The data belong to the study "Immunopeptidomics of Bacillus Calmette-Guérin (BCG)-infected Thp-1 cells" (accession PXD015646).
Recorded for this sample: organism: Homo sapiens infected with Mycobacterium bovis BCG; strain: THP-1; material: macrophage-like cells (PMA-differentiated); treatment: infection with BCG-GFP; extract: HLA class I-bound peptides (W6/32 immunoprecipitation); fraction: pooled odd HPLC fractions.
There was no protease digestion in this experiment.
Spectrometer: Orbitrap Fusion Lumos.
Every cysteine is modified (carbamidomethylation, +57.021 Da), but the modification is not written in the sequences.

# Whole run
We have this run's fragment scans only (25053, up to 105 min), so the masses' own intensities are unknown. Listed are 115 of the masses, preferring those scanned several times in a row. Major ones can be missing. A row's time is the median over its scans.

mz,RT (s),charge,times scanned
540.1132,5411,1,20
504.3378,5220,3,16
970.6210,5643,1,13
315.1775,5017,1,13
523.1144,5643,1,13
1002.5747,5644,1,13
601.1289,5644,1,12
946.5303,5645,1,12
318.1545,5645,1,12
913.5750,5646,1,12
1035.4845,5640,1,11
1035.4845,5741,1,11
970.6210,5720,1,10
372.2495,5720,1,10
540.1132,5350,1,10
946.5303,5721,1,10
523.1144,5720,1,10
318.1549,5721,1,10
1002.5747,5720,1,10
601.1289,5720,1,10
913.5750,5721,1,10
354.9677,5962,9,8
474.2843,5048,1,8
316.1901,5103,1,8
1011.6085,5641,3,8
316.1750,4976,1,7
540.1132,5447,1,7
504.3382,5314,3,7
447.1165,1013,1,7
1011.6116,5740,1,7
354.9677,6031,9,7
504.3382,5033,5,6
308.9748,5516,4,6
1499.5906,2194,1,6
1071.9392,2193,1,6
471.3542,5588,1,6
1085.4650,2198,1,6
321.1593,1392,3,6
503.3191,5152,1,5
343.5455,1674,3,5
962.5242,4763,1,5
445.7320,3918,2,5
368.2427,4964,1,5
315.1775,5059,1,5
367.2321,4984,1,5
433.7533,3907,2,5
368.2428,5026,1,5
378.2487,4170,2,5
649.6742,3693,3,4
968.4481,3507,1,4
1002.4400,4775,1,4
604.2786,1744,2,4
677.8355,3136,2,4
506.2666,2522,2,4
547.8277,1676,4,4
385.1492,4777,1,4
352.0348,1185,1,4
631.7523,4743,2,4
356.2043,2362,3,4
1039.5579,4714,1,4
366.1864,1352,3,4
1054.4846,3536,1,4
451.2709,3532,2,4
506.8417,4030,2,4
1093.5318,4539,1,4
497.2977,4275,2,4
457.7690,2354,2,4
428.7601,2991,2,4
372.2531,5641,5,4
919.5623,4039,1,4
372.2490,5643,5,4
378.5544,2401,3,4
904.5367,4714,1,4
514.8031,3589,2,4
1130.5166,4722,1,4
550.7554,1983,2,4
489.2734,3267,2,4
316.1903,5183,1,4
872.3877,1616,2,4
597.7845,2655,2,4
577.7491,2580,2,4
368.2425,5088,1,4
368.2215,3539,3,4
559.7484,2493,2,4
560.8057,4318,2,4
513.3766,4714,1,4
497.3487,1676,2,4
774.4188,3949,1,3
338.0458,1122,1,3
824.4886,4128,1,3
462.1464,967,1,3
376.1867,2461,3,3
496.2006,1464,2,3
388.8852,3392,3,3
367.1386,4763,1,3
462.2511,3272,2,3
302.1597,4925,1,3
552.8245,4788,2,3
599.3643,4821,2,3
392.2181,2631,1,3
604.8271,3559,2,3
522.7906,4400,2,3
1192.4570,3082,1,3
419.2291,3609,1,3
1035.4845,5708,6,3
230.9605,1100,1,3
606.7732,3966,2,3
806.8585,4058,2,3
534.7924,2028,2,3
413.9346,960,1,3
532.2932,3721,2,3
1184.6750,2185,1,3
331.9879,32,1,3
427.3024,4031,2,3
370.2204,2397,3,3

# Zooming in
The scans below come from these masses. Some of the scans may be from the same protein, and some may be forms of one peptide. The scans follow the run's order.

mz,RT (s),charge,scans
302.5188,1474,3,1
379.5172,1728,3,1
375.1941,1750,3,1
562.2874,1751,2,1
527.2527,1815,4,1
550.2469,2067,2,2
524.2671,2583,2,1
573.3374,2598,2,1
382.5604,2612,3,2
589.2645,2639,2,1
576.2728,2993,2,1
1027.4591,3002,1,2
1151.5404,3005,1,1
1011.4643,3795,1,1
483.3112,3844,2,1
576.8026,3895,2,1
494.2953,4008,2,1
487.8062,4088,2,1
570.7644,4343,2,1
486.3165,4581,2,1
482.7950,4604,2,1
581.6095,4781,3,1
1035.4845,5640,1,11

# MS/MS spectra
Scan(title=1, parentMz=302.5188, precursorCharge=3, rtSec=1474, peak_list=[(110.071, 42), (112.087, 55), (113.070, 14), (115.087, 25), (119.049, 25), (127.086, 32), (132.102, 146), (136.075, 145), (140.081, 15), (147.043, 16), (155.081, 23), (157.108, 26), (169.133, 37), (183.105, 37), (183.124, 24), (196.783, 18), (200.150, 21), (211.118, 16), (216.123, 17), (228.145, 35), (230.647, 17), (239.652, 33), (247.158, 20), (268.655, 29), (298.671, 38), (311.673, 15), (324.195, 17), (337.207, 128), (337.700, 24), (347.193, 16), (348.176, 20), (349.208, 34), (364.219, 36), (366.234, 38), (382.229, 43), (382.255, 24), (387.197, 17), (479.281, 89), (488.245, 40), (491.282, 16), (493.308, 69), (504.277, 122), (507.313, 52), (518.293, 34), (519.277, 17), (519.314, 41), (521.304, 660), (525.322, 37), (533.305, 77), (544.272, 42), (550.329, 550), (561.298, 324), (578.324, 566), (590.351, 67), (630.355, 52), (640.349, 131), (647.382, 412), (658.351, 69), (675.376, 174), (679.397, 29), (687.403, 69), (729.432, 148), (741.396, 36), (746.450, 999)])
Peak assignments:
y1+: 132.102
b2+: 228.145
b3++: 183.105
b4+: 521.304
b5+: 578.324
b6+: 675.376
b2-NH3+: 211.118
b3-H2O+: 347.193
b3-NH3+: 348.176
b4-NH3+: 504.277
b5-NH3+: 561.298
b6-NH3+: 658.351
a2+: 200.150
a3+: 337.207
a4+: 493.308
a5+: 550.329
a6+: 647.382
imm. H: 110.071
imm. R-NH3: 112.087
Call: RAHRGPVL - 98%
Source protein: Striatin-4 (STRN4, Q9NRL3, Homo sapiens)

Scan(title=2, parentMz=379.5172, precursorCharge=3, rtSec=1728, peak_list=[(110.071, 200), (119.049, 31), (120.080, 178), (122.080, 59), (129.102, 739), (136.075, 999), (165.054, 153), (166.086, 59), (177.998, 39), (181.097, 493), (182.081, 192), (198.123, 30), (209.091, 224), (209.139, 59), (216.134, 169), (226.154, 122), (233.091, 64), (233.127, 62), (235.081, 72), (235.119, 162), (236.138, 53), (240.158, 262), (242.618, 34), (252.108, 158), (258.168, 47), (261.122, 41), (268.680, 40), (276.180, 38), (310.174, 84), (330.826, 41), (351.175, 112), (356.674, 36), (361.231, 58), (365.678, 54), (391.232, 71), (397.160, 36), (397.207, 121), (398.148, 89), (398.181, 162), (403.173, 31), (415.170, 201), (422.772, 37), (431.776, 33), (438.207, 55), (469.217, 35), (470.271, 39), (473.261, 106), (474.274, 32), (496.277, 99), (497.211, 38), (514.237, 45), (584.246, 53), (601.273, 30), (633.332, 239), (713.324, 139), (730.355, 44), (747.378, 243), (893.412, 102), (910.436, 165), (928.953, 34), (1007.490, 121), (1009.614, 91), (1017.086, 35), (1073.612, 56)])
Peak assignments:
y1+: 182.081
y2+: 310.174
y3+: 397.207
y4+: 496.277
y5+: 633.332
y6+: 747.378
y7+: 910.436
y8+: 1007.490
y6-NH3+: 730.355
y6-NH3++: 365.678
y7-NH3+: 893.412
b2-H2O+: 209.091
NHV internal: 351.175
YNH internal: 415.170
NHVS internal: 438.207
YNHV internal: 514.237
imm. H: 110.071
imm. Y: 136.075
Call: EPYNHVSKY - 99%
Source protein: Histone-lysine N-methyltransferase SETD7 (SETD7, Q8WTS6, Homo sapiens)

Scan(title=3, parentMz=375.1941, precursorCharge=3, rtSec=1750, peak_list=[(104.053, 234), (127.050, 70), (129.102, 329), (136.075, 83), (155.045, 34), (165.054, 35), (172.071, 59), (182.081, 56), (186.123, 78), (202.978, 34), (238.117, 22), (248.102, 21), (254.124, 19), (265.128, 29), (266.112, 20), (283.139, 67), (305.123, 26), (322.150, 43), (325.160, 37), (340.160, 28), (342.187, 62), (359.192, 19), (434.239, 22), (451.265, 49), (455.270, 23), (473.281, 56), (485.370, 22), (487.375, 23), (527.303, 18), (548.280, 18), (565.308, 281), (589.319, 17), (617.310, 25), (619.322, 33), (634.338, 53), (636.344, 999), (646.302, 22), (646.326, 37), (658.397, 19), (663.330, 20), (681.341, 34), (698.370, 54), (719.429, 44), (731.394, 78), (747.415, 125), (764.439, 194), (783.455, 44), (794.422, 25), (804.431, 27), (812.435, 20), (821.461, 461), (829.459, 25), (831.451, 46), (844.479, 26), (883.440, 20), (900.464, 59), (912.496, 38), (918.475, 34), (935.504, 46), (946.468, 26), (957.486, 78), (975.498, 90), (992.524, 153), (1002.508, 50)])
Peak assignments:
y1+: 182.081
y3+: 451.265
y4+: 565.308
y5+: 636.344
y6+: 764.439
y7+: 821.461
y8+: 935.504
y9+: 992.524
y3-NH3+: 434.239
y4-NH3+: 548.280
y5-NH3+: 619.322
y6-NH3+: 747.415
y7-NH3+: 804.431
y8-NH3+: 918.475
y9-NH3+: 975.498
GN internal: 172.071
GK internal: 186.123
ANR internal: 342.187
ANRL internal: 455.270
imm. M: 104.053
imm. Y: 136.075
Call: MGNGKANRLY - 99%
Source protein: Stromal membrane-associated protein 2 (SMAP2, Q8WU79, Homo sapiens)

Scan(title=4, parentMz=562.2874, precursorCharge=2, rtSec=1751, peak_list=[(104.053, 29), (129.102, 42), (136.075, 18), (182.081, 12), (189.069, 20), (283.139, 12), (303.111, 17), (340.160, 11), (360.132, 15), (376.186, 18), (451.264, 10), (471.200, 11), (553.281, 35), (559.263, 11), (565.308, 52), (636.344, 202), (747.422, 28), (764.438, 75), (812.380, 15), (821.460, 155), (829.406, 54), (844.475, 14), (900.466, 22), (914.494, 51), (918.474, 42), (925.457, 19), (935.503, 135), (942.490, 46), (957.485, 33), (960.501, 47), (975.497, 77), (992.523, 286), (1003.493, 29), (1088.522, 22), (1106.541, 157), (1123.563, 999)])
Same neutral mass as scan 3, at another charge and at about the same time. Shared peaks include that scan's y1+, y3+, y4+, y5+, y6+, y7+, y8+ and y9+.
Peak assignments:
y1+: 182.081
y3+: 451.264
y4+: 565.308
y5+: 636.344
y6+: 764.438
y7+: 821.460
y8+: 935.503
y9+: 992.523
b2+: 189.069
b3+: 303.111
b4+: 360.132
b6+: 559.263
b8+: 829.406
b9+: 942.490
y8-NH3+: 918.474
y9-NH3+: 975.497
b5-NH3+: 471.200
b8-NH3+: 812.380
b9-NH3+: 925.457
a9+: 914.494
precursor-H2O++: 553.281
precursor+: 1123.563
imm. M: 104.053
imm. Y: 136.075
Call: MGNGKANRLY - 99%
Source protein: Stromal membrane-associated protein 2 (SMAP2, Q8WU79, Homo sapiens)

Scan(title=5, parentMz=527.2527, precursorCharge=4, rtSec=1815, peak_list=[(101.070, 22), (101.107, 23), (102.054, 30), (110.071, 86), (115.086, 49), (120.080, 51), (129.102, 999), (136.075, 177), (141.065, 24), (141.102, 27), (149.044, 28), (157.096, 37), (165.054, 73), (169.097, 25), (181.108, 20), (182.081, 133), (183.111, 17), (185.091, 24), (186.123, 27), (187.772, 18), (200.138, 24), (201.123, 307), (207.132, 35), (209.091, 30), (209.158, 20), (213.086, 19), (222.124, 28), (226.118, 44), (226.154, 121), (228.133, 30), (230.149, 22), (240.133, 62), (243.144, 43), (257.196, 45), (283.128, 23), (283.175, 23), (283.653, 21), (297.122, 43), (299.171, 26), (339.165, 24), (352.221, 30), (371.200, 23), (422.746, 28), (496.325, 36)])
Peak assignments: nothing assigned
Call: no reliable match

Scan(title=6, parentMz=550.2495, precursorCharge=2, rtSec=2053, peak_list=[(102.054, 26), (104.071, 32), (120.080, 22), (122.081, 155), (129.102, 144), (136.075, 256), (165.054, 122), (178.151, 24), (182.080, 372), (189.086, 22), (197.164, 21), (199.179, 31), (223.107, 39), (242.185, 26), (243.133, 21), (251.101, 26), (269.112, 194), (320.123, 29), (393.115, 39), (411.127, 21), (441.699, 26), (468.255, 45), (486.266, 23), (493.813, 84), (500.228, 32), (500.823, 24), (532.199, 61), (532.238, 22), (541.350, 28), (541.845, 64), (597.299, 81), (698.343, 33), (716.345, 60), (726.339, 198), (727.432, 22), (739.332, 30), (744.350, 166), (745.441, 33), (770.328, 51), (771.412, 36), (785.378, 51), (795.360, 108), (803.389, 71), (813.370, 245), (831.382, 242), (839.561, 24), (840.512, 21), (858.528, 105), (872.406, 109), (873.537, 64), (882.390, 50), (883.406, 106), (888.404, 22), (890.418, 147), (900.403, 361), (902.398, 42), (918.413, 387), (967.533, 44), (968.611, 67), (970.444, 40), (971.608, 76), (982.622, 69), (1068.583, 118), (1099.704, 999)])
Peak assignments:
y1+: 182.080
y2+: 269.112
y6+: 770.328
y7+: 883.406
y8+: 970.444
b4+: 486.266
b6+: 744.350
b7+: 831.382
b8+: 918.413
y2-H2O+: 251.101
b4-H2O+: 468.255
b5-H2O+: 597.299
b6-H2O+: 726.339
b7-H2O+: 813.370
b8-H2O+: 900.403
a1+: 102.054
a2+: 189.086
a7+: 803.389
a8+: 890.418
imm. Y: 136.075
Call: ESIREESSY - 99%
Source protein: Volume-regulated anion channel subunit LRRC8A (LRRC8A, Q8IWT6, Homo sapiens)

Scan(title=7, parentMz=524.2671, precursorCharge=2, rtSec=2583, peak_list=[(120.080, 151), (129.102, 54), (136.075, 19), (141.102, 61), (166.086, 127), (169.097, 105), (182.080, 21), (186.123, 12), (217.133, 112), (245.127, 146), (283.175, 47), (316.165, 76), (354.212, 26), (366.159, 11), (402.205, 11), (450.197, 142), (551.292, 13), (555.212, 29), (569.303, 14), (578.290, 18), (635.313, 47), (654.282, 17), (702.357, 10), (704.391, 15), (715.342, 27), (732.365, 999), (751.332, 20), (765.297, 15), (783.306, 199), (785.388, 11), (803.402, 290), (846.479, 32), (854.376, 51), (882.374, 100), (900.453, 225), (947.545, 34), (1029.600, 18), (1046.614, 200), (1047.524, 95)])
Peak assignments:
y1+: 182.080
y4+: 450.197
y5+: 578.290
y6+: 635.313
y7+: 732.365
y8+: 803.402
y8++: 402.205
y9+: 900.453
b2+: 245.127
b3+: 316.165
y7-NH3+: 715.342
a2+: 217.133
precursor+: 1047.524
PA-CO internal: 141.102
PA internal: 169.097
GK internal: 186.123
PGK internal: 283.175
APGK internal: 354.212
PGKPGN internal: 551.292
imm. F: 120.080
imm. Y: 136.075
Call: FPAPGKPGNY - 99%
Source protein: Translocation protein SEC63 homolog (SEC63, Q9UGP8, Homo sapiens)

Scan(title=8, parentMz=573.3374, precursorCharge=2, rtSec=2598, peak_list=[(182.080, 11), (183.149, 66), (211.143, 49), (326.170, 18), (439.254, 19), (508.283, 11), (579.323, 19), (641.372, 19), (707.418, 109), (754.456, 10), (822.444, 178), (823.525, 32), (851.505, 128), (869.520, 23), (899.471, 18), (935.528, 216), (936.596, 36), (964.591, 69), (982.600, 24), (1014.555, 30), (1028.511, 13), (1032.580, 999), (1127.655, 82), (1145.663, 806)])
Peak assignments:
y1+: 182.080
y4+: 579.323
y5+: 707.418
y6+: 822.444
y7+: 935.528
y8+: 1032.580
b2+: 211.143
b4+: 439.254
b7+: 851.505
b8+: 964.591
y8-NH3++: 508.283
a2+: 183.149
a8+: 936.596
precursor+: 1145.663
PID internal: 326.170
Call: LPIDKRQLY - 99%
Source protein: N-acetylglucosamine-6-sulfatase (GNS, P15586, Homo sapiens)

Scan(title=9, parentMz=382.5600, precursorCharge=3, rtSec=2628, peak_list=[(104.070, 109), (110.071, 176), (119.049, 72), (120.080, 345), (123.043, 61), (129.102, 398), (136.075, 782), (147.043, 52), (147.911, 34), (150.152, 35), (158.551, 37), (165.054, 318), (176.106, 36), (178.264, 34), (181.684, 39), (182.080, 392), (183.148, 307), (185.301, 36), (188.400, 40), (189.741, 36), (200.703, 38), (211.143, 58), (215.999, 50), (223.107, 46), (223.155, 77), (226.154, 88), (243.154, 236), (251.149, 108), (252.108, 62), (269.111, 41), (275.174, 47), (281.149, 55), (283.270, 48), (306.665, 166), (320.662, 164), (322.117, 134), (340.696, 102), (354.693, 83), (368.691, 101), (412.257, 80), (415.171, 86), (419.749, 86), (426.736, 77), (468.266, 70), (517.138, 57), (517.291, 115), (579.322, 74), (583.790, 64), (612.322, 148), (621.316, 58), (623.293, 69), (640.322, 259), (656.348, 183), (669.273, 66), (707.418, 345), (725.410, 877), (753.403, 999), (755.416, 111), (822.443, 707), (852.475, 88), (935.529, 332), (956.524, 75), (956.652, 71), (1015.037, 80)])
The same neutral mass as scan 8, in a different charge state. The peaks in common include scan 8's b2+, y1+, y4+, y5+, y6+ and y7+.
Peak assignments:
y1+: 182.080
y4+: 579.322
y5+: 707.418
y6+: 822.443
y7+: 935.529
y7++: 468.266
b2+: 211.143
b5-H2O++: 275.174
a2+: 183.148
imm. Y: 136.075
Call: LPIDKRQLY - 99%
Source protein: N-acetylglucosamine-6-sulfatase (GNS, P15586, Homo sapiens)

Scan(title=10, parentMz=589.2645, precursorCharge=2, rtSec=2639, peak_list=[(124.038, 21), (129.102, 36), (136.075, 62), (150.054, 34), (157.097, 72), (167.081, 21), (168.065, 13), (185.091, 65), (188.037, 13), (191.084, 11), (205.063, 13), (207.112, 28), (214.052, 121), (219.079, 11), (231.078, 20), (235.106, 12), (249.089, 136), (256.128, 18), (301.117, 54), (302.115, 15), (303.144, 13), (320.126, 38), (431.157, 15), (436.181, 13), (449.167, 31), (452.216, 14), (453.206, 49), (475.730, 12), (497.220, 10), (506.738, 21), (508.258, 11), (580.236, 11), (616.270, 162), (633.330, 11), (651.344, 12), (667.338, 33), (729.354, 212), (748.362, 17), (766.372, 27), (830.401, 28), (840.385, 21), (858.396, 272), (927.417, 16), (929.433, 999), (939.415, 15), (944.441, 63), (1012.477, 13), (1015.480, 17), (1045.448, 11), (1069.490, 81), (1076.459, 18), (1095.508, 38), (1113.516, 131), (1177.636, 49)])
Peak assignments:
y3+: 453.206
y4+: 616.270
y5+: 729.354
y6+: 858.396
y7+: 929.433
y8+: 1076.459
b2+: 249.089
b3+: 320.126
b4+: 449.167
y3-NH3+: 436.181
y6-H2O+: 840.385
b2-CH4SO+: 185.091
b2-H2O+: 231.078
b3-CH4SO+: 256.128
b3-H2O+: 302.115
b4-H2O+: 431.157
M[+15.9949]A-CO internal: 191.084
M[+15.9949]A internal: 219.079
imm. Y: 136.075
Call: TM[+15.9949]AEIYRDY - 99%
Source protein: Microtubule-associated protein 1 light chain 3 gamma (MAP1LC3C, Q9BXW4, Homo sapiens)

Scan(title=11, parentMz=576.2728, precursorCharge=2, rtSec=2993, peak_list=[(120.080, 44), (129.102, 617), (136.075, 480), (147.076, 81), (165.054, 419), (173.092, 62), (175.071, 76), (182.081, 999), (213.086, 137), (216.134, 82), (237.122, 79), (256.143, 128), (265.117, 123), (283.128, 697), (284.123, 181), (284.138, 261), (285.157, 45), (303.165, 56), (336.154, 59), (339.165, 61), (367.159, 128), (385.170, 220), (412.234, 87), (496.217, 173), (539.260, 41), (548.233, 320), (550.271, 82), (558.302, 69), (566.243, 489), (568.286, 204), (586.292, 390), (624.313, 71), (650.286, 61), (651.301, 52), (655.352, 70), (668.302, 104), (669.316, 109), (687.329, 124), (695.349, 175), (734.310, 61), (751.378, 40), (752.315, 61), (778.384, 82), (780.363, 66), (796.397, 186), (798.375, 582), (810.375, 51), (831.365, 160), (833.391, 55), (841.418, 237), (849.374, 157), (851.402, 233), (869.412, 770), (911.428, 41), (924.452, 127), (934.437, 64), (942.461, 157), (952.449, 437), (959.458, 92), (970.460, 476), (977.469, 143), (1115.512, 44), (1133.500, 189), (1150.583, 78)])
Peak assignments:
y1+: 182.081
y2+: 283.128
y5+: 566.243
y6+: 752.315
y7+: 849.374
y8+: 977.469
b2+: 175.071
b3+: 303.165
b5+: 586.292
b7+: 798.375
b8+: 869.412
b9+: 970.460
y2-H2O+: 265.117
y3-H2O+: 336.154
y5-H2O+: 548.233
y6-H2O+: 734.310
y7-H2O+: 831.365
y8-H2O+: 959.458
b3-H2O+: 285.157
b5-H2O+: 568.286
b7-H2O+: 780.363
b8-H2O+: 851.402
b9-H2O+: 952.449
a2+: 147.076
a5+: 558.302
a8+: 841.418
a9+: 942.461
AT internal: 173.092
PD internal: 213.086
SK internal: 216.134
PW-CO internal: 256.143
PDA internal: 284.123
PW internal: 284.138
PDAT internal: 385.170
KPW internal: 412.234
PWPD internal: 496.217
PWPDAT internal: 668.302
imm. Y: 136.075
Call: SSKPWPDATY - 99%
Source protein: Thyroid hormone receptor-associated protein 3 (THRAP3, Q9Y2W1, Homo sapiens)

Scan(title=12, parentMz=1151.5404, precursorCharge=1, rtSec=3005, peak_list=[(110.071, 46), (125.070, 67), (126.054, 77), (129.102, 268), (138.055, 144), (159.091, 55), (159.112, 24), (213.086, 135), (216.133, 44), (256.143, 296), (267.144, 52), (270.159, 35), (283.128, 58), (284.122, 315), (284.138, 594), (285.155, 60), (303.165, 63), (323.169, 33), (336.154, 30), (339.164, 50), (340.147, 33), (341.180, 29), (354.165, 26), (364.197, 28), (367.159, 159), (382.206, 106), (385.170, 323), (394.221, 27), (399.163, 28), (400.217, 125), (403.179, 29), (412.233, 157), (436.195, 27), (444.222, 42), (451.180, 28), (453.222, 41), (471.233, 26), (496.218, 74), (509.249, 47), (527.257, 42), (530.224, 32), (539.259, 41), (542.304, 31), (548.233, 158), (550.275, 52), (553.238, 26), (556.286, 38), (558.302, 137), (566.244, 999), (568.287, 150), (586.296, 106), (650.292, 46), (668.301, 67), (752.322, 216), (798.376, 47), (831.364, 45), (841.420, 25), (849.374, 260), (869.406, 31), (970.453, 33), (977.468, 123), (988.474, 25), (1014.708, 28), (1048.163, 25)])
Same neutral mass as scan 11, at another charge and at about the same time. Recurring here: scan 11's b7+, b8+, b9+, y2+, y5+, y6+, y7+ and y8+.
Peak assignments:
y2+: 283.128
y3+: 354.165
y5+: 566.244
y6+: 752.322
y7+: 849.374
y8+: 977.468
b3+: 303.165
b4+: 400.217
b5+: 586.296
b7+: 798.376
b8+: 869.406
b9+: 970.453
y3-H2O+: 336.154
y4-H2O+: 451.180
y5-H2O+: 548.233
y7-H2O+: 831.364
b5-H2O+: 568.287
a5+: 558.302
a8+: 841.420
PDA internal: 284.122
PDAT internal: 385.170
WPD internal: 399.163
KPW internal: 412.233
PWPD internal: 496.218
PWPDAT internal: 668.301
imm. W: 159.091
Call: SSKPWPDATY - 99%
Source protein: Thyroid hormone receptor-associated protein 3 (THRAP3, Q9Y2W1, Homo sapiens)

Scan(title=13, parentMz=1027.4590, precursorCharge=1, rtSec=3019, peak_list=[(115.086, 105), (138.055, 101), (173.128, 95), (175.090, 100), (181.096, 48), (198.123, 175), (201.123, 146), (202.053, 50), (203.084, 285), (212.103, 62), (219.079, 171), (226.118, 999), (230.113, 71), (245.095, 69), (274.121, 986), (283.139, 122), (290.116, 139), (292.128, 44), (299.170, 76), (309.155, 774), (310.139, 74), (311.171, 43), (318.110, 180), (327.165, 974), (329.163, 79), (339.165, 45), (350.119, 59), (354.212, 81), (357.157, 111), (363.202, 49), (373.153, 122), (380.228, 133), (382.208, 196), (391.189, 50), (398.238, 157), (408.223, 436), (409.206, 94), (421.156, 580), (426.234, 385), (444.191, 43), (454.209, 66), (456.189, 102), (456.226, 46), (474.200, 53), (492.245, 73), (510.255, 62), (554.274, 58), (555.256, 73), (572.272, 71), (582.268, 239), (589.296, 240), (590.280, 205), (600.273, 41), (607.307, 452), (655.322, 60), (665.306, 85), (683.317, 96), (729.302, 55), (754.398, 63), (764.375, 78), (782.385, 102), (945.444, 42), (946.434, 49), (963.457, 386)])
Peak assignments:
y4+: 510.255
y5+: 607.307
b2+: 203.084
b3+: 274.121
b4+: 421.156
y4-H2O+: 492.245
y5-H2O+: 589.296
y5-NH3+: 590.280
b4-CH4SO+: 357.157
b5-CH4SO+: 454.209
b6-CH4SO+: 582.268
b7-CH4SO+: 683.317
b7-H2O+: 729.302
b8-CH4SO+: 782.385
a2+: 175.090
precursor-CH4SO+: 963.457
AAM[+15.9949] internal: 290.116
PQT-H2O internal: 309.155
PQT internal: 327.165
M[+15.9949]PQ internal: 373.153
PQTV internal: 426.234
AM[+15.9949]PQ internal: 444.191
M[+15.9949]PQT internal: 474.200
Call: MAAM[+15.9949]PQTVY - 60%; alternatively M[+15.9949]AAMPQTVY - 40%
Source protein: Stromal membrane-associated protein 2 (SMAP2, Q8WU79, Homo sapiens)

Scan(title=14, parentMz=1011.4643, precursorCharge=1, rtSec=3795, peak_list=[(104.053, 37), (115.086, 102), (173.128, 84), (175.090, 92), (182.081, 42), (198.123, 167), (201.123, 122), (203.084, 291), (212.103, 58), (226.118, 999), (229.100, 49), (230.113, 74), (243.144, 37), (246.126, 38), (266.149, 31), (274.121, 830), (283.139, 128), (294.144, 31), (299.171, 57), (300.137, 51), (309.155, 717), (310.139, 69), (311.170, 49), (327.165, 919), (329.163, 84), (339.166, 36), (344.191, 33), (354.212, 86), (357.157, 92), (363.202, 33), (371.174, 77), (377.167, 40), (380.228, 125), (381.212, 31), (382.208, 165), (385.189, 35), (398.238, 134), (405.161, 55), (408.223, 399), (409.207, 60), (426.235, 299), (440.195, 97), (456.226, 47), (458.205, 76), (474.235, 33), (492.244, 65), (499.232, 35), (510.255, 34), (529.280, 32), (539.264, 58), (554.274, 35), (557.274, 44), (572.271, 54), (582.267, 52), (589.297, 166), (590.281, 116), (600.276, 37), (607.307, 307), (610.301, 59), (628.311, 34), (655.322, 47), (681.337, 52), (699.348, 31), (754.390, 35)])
Peak assignments:
y1+: 182.081
y4+: 510.255
y5+: 607.307
b2+: 203.084
b3+: 274.121
b4+: 405.161
y4-H2O+: 492.244
y5-H2O+: 589.297
y5-NH3+: 590.281
a2+: 175.090
a3+: 246.126
a4+: 377.167
AMP internal: 300.137
PQT-H2O internal: 309.155
PQT internal: 327.165
MPQ internal: 357.157
AAMP internal: 371.174
PQTV internal: 426.235
MPQT internal: 458.205
imm. M: 104.053
Call: MAAMPQTVY - 99%
Source protein: Stromal membrane-associated protein 2 (SMAP2, Q8WU79, Homo sapiens)

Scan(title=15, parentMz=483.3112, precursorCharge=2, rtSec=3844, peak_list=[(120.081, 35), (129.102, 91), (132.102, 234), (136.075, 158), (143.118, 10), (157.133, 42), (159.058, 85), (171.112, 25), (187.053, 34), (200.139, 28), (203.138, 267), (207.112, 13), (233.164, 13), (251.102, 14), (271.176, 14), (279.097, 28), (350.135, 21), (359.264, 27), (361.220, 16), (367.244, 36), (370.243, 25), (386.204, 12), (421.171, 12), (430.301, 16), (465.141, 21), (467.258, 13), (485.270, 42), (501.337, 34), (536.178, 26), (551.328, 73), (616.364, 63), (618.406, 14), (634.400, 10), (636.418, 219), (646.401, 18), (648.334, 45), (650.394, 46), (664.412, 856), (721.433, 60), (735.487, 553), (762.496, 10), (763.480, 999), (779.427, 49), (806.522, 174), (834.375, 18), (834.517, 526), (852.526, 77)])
Peak assignments:
y1+: 132.102
y2+: 203.138
y8+: 852.526
b3+: 367.244
b5+: 551.328
b6+: 664.412
b7+: 763.480
b8+: 834.517
b6-H2O+: 646.401
a6+: 636.418
a7+: 735.487
a8+: 806.522
VA-CO internal: 143.118
VA internal: 171.112
PRPSLV internal: 650.394
Call: LPRPSLVAL - 99%
Source protein: Osteoclast-associated immunoglobulin-like receptor (OSCAR, Q8IYS5, Homo sapiens)

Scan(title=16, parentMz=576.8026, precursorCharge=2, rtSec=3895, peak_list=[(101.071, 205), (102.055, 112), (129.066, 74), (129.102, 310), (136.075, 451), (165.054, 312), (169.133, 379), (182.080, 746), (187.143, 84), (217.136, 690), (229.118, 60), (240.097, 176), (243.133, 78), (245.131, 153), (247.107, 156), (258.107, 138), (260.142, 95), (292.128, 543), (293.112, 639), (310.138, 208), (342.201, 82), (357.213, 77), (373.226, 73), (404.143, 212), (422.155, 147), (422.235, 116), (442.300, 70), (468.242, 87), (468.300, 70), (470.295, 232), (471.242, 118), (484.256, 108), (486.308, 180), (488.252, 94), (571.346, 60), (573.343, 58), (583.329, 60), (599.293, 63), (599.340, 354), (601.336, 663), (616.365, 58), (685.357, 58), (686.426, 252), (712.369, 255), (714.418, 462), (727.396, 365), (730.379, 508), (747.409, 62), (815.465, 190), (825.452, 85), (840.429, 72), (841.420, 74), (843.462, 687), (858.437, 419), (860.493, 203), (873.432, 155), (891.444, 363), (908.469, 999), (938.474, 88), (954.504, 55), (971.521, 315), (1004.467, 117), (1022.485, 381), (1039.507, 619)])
Peak assignments:
y1+: 182.080
y2+: 310.138
y7+: 908.469
y8+: 1039.507
b2+: 245.131
b3+: 373.226
b4+: 486.308
b5+: 601.336
b6+: 714.418
b7+: 843.462
b7++: 422.235
b8+: 971.521
y2-H2O+: 292.128
y2-NH3+: 293.112
y3-NH3+: 422.155
y7-NH3+: 891.444
y8-NH3+: 1022.485
b4-H2O+: 468.300
b5-H2O+: 583.329
b7-H2O+: 825.452
a2+: 217.136
a5+: 573.343
a6+: 686.426
a7+: 815.465
LD internal: 229.118
EQ-H2O internal: 240.097
IE internal: 243.133
EQ internal: 258.107
MK internal: 260.142
LDI internal: 342.201
KLD internal: 357.213
KLDI internal: 470.295
LDIE internal: 471.242
MKLD internal: 488.252
imm. Q: 101.071
imm. E: 102.055
imm. Y: 136.075
Call: IMKLDIEQY - 99%
Source protein: Glycerol-3-phosphate dehydrogenase, mitochondrial (GPD2, P43304, Homo sapiens)

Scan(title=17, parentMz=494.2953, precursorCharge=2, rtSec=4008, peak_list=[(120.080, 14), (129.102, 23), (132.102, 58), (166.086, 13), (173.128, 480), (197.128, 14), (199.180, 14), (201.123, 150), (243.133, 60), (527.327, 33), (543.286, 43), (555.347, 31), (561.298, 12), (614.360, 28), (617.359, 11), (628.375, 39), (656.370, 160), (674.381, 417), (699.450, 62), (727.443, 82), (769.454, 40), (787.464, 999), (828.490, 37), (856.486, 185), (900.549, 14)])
Peak assignments:
y1+: 132.102
y5+: 617.359
y6+: 674.381
y7+: 787.464
y8+: 900.549
b2+: 201.123
b5+: 527.327
b6+: 614.360
b7+: 727.443
b8+: 856.486
y2-H2O+: 243.133
y6-H2O+: 656.370
y7-H2O+: 769.454
a2+: 173.128
a7+: 699.450
a8+: 828.490
Call: SLLGRSLEL - 98%
Source protein: Striatin-4 (STRN4, Q9NRL3, Homo sapiens)

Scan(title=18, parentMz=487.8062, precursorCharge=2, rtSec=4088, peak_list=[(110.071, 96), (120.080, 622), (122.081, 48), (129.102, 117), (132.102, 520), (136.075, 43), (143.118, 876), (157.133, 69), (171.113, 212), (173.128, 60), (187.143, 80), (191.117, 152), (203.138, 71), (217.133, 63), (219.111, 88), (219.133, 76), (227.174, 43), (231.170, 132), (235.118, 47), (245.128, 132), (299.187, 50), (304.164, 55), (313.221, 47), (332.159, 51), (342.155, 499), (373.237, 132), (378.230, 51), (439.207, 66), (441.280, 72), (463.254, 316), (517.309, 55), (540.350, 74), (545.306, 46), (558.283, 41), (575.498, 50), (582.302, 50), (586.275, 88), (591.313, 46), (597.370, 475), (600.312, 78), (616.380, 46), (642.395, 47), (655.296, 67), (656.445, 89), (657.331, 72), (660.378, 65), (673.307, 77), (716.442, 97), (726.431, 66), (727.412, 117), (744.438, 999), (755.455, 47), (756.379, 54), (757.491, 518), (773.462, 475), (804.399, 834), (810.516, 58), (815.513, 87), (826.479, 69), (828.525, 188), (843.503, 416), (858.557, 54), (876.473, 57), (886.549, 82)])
Peak assignments:
y1+: 132.102
y2+: 231.170
b3+: 313.221
b4+: 441.280
b5+: 540.350
b6+: 597.370
b6++: 299.187
b7+: 744.438
b8+: 843.503
b7-H2O+: 726.431
b7-NH3+: 727.412
b8-NH3+: 826.479
a7+: 716.442
a8+: 815.513
VGF internal: 304.164
imm. F: 120.080
Call: KAIQVGFVL - 99%
Source protein: Amyloid protein-binding protein 2 (APPBP2, Q92624, Homo sapiens)
Probably co-isolated: AVFGHPFSL, 2+, precursor 487.76. Ions: b2+ 171.113, y2+ 219.133, y4+ 463.254, y5+ 600.312, y6+ 657.331, b7+ 756.379, y7+ 804.399

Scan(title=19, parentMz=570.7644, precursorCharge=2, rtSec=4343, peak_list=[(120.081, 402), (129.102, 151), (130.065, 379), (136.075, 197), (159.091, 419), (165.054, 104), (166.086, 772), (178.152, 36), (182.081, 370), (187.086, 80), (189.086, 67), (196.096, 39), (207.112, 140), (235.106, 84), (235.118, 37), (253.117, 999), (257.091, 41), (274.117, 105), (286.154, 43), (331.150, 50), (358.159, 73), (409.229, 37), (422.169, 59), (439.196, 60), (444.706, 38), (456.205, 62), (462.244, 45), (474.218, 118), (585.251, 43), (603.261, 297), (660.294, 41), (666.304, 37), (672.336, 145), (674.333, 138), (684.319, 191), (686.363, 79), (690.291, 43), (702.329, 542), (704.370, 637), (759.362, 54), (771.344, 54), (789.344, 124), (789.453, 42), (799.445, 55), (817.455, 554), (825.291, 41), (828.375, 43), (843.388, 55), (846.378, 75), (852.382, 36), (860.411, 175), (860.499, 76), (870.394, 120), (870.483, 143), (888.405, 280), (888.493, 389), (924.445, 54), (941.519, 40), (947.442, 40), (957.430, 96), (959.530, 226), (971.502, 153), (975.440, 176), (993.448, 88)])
Peak assignments:
y1+: 166.086
y2+: 253.117
y3+: 439.196
y7+: 924.445
b4+: 474.218
b5+: 603.261
b6+: 702.329
b7+: 888.405
b7++: 444.706
b8+: 975.440
y2-H2O+: 235.106
b4-H2O+: 456.205
b5-H2O+: 585.251
b6-H2O+: 684.319
b7-H2O+: 870.394
b8-H2O+: 957.430
a2+: 189.086
a6+: 674.333
a7+: 860.411
a8+: 947.442
WS internal: 274.117
VW internal: 286.154
EEV internal: 358.159
imm. F: 120.081
imm. W: 159.091
Call: DTKEEVWSF - 99%
Source protein: Angio-associated migratory cell protein (AAMP, Q13685, Homo sapiens)

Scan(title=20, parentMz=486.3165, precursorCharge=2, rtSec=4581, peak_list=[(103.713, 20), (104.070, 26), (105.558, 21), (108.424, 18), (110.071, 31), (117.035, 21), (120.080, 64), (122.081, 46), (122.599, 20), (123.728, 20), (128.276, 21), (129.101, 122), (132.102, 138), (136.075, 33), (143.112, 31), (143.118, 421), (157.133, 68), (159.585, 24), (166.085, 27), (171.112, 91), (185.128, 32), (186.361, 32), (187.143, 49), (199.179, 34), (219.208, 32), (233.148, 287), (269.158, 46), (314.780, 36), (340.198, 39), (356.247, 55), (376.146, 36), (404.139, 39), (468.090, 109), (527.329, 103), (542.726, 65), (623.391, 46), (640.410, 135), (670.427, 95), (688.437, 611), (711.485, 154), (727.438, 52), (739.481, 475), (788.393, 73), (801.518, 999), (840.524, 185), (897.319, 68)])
Peak assignments:
y1+: 132.102
y2+: 233.148
y6+: 688.437
y7+: 801.518
b2+: 171.112
b5+: 527.329
b6+: 640.410
b7+: 739.481
b8+: 840.524
y6-H2O+: 670.427
b6-NH3+: 623.391
a2+: 143.118
a7+: 711.485
Call: GLLSRIVTL - 99%
Source protein: Probable ATP-dependent RNA helicase DHX37 (DHX37, Q8IY37, Homo sapiens)

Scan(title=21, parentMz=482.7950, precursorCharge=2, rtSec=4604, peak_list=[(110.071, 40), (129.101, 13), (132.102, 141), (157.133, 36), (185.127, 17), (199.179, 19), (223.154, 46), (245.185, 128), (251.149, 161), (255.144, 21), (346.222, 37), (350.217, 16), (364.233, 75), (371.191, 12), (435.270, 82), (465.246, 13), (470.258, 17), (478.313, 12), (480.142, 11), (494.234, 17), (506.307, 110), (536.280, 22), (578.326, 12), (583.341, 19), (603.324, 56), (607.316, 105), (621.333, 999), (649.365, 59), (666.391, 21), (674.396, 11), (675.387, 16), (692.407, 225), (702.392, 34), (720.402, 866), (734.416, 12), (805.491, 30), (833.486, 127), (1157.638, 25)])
Peak assignments:
y1+: 132.102
y2+: 245.185
b2+: 251.149
b3+: 364.233
b4+: 435.270
b5+: 506.307
b6+: 621.333
b7+: 720.402
b8+: 833.486
y6-H2O+: 583.341
b3-H2O+: 346.222
b6-H2O+: 603.324
b7-H2O+: 702.392
a2+: 223.154
a5+: 478.313
a7+: 692.407
a8+: 805.491
LA-CO internal: 157.133
LA internal: 185.127
LAAD internal: 371.191
imm. H: 110.071
Call: HLLAADVLL - 99%
Source protein: WD repeat and FYVE domain-containing protein 3 (WDFY3, Q8IZQ1, Homo sapiens)

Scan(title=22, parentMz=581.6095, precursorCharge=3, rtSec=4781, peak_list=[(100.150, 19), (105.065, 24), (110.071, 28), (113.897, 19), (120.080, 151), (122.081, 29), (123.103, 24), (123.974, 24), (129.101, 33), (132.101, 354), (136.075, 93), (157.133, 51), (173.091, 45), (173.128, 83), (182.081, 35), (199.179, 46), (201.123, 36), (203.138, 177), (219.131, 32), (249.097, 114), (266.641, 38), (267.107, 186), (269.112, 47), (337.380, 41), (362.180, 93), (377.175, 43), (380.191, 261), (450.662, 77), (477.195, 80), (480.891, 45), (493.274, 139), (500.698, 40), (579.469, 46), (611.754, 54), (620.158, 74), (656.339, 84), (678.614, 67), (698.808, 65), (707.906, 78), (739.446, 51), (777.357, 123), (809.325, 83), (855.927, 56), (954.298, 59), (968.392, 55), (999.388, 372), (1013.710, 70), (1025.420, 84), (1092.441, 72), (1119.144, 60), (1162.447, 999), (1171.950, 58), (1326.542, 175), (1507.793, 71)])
Peak assignments: nothing assigned
Call: no confident match

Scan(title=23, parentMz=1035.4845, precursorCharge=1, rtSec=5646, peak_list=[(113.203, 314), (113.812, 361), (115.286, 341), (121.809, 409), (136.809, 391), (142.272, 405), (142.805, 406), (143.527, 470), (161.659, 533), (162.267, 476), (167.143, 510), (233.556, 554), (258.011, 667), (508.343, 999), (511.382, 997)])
Peak assignments:
b5+: 508.343
Call: PILALSCM[+15.9949]D - 60%; alternatively something unlisted - 40%
Source protein: Olfactory receptor 8H1 (OR8H1, Q8NGG4, Homo sapiens), if the peptide is right

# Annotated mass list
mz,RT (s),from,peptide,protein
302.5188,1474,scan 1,RAHRGPVL,STRN4
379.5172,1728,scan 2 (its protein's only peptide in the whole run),EPYNHVSKY,SETD7 (rests on one peptide)
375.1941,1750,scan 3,MGNGKANRLY,SMAP2
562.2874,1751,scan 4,MGNGKANRLY,SMAP2
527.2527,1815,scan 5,unlabelled,-
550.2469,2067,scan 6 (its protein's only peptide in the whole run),ESIREESSY,LRRC8A (rests on one peptide)
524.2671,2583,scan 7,FPAPGKPGNY,SEC63
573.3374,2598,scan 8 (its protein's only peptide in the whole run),LPIDKRQLY,GNS (rests on one peptide)
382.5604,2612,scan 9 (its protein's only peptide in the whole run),LPIDKRQLY,GNS (rests on one peptide)
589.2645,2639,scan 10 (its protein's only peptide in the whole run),TM[+15.9949]AEIYRDY,MAP1LC3C (rests on one peptide)
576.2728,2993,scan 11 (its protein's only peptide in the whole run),SSKPWPDATY,THRAP3 (rests on one peptide)
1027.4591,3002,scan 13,MAAM[+15.9949]PQTVY (site uncertain),SMAP2
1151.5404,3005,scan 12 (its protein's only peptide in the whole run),SSKPWPDATY,THRAP3 (rests on one peptide)
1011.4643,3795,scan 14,MAAMPQTVY,SMAP2
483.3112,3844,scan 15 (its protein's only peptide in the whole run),LPRPSLVAL,OSCAR (rests on one peptide)
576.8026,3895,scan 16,IMKLDIEQY,GPD2
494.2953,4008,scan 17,SLLGRSLEL,STRN4
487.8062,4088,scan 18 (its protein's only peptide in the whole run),KAIQVGFVL,APPBP2 (rests on one peptide)
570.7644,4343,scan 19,DTKEEVWSF,AAMP
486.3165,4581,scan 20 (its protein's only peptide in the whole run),GLLSRIVTL,DHX37 (rests on one peptide)
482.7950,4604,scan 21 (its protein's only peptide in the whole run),HLLAADVLL,WDFY3 (rests on one peptide)
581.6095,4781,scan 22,unlabelled,-
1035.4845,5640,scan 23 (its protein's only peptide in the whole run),PILALSCM[+15.9949]D (uncertain),"OR8H1, if the peptide is right (rests on one peptide)"

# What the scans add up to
- Scans 1 and 17: 2 peptides of Striatin-4 (STRN4, Q9NRL3, Homo sapiens). These scans cover residues 201-209 and 488-495 of its 753 residues.
- Scans 3, 4, 13 and 14: 2 peptides of Stromal membrane-associated protein 2 (SMAP2, Q8WU79, Homo sapiens). These scans cover residues 84-93 and 366-374 of its 429 residues.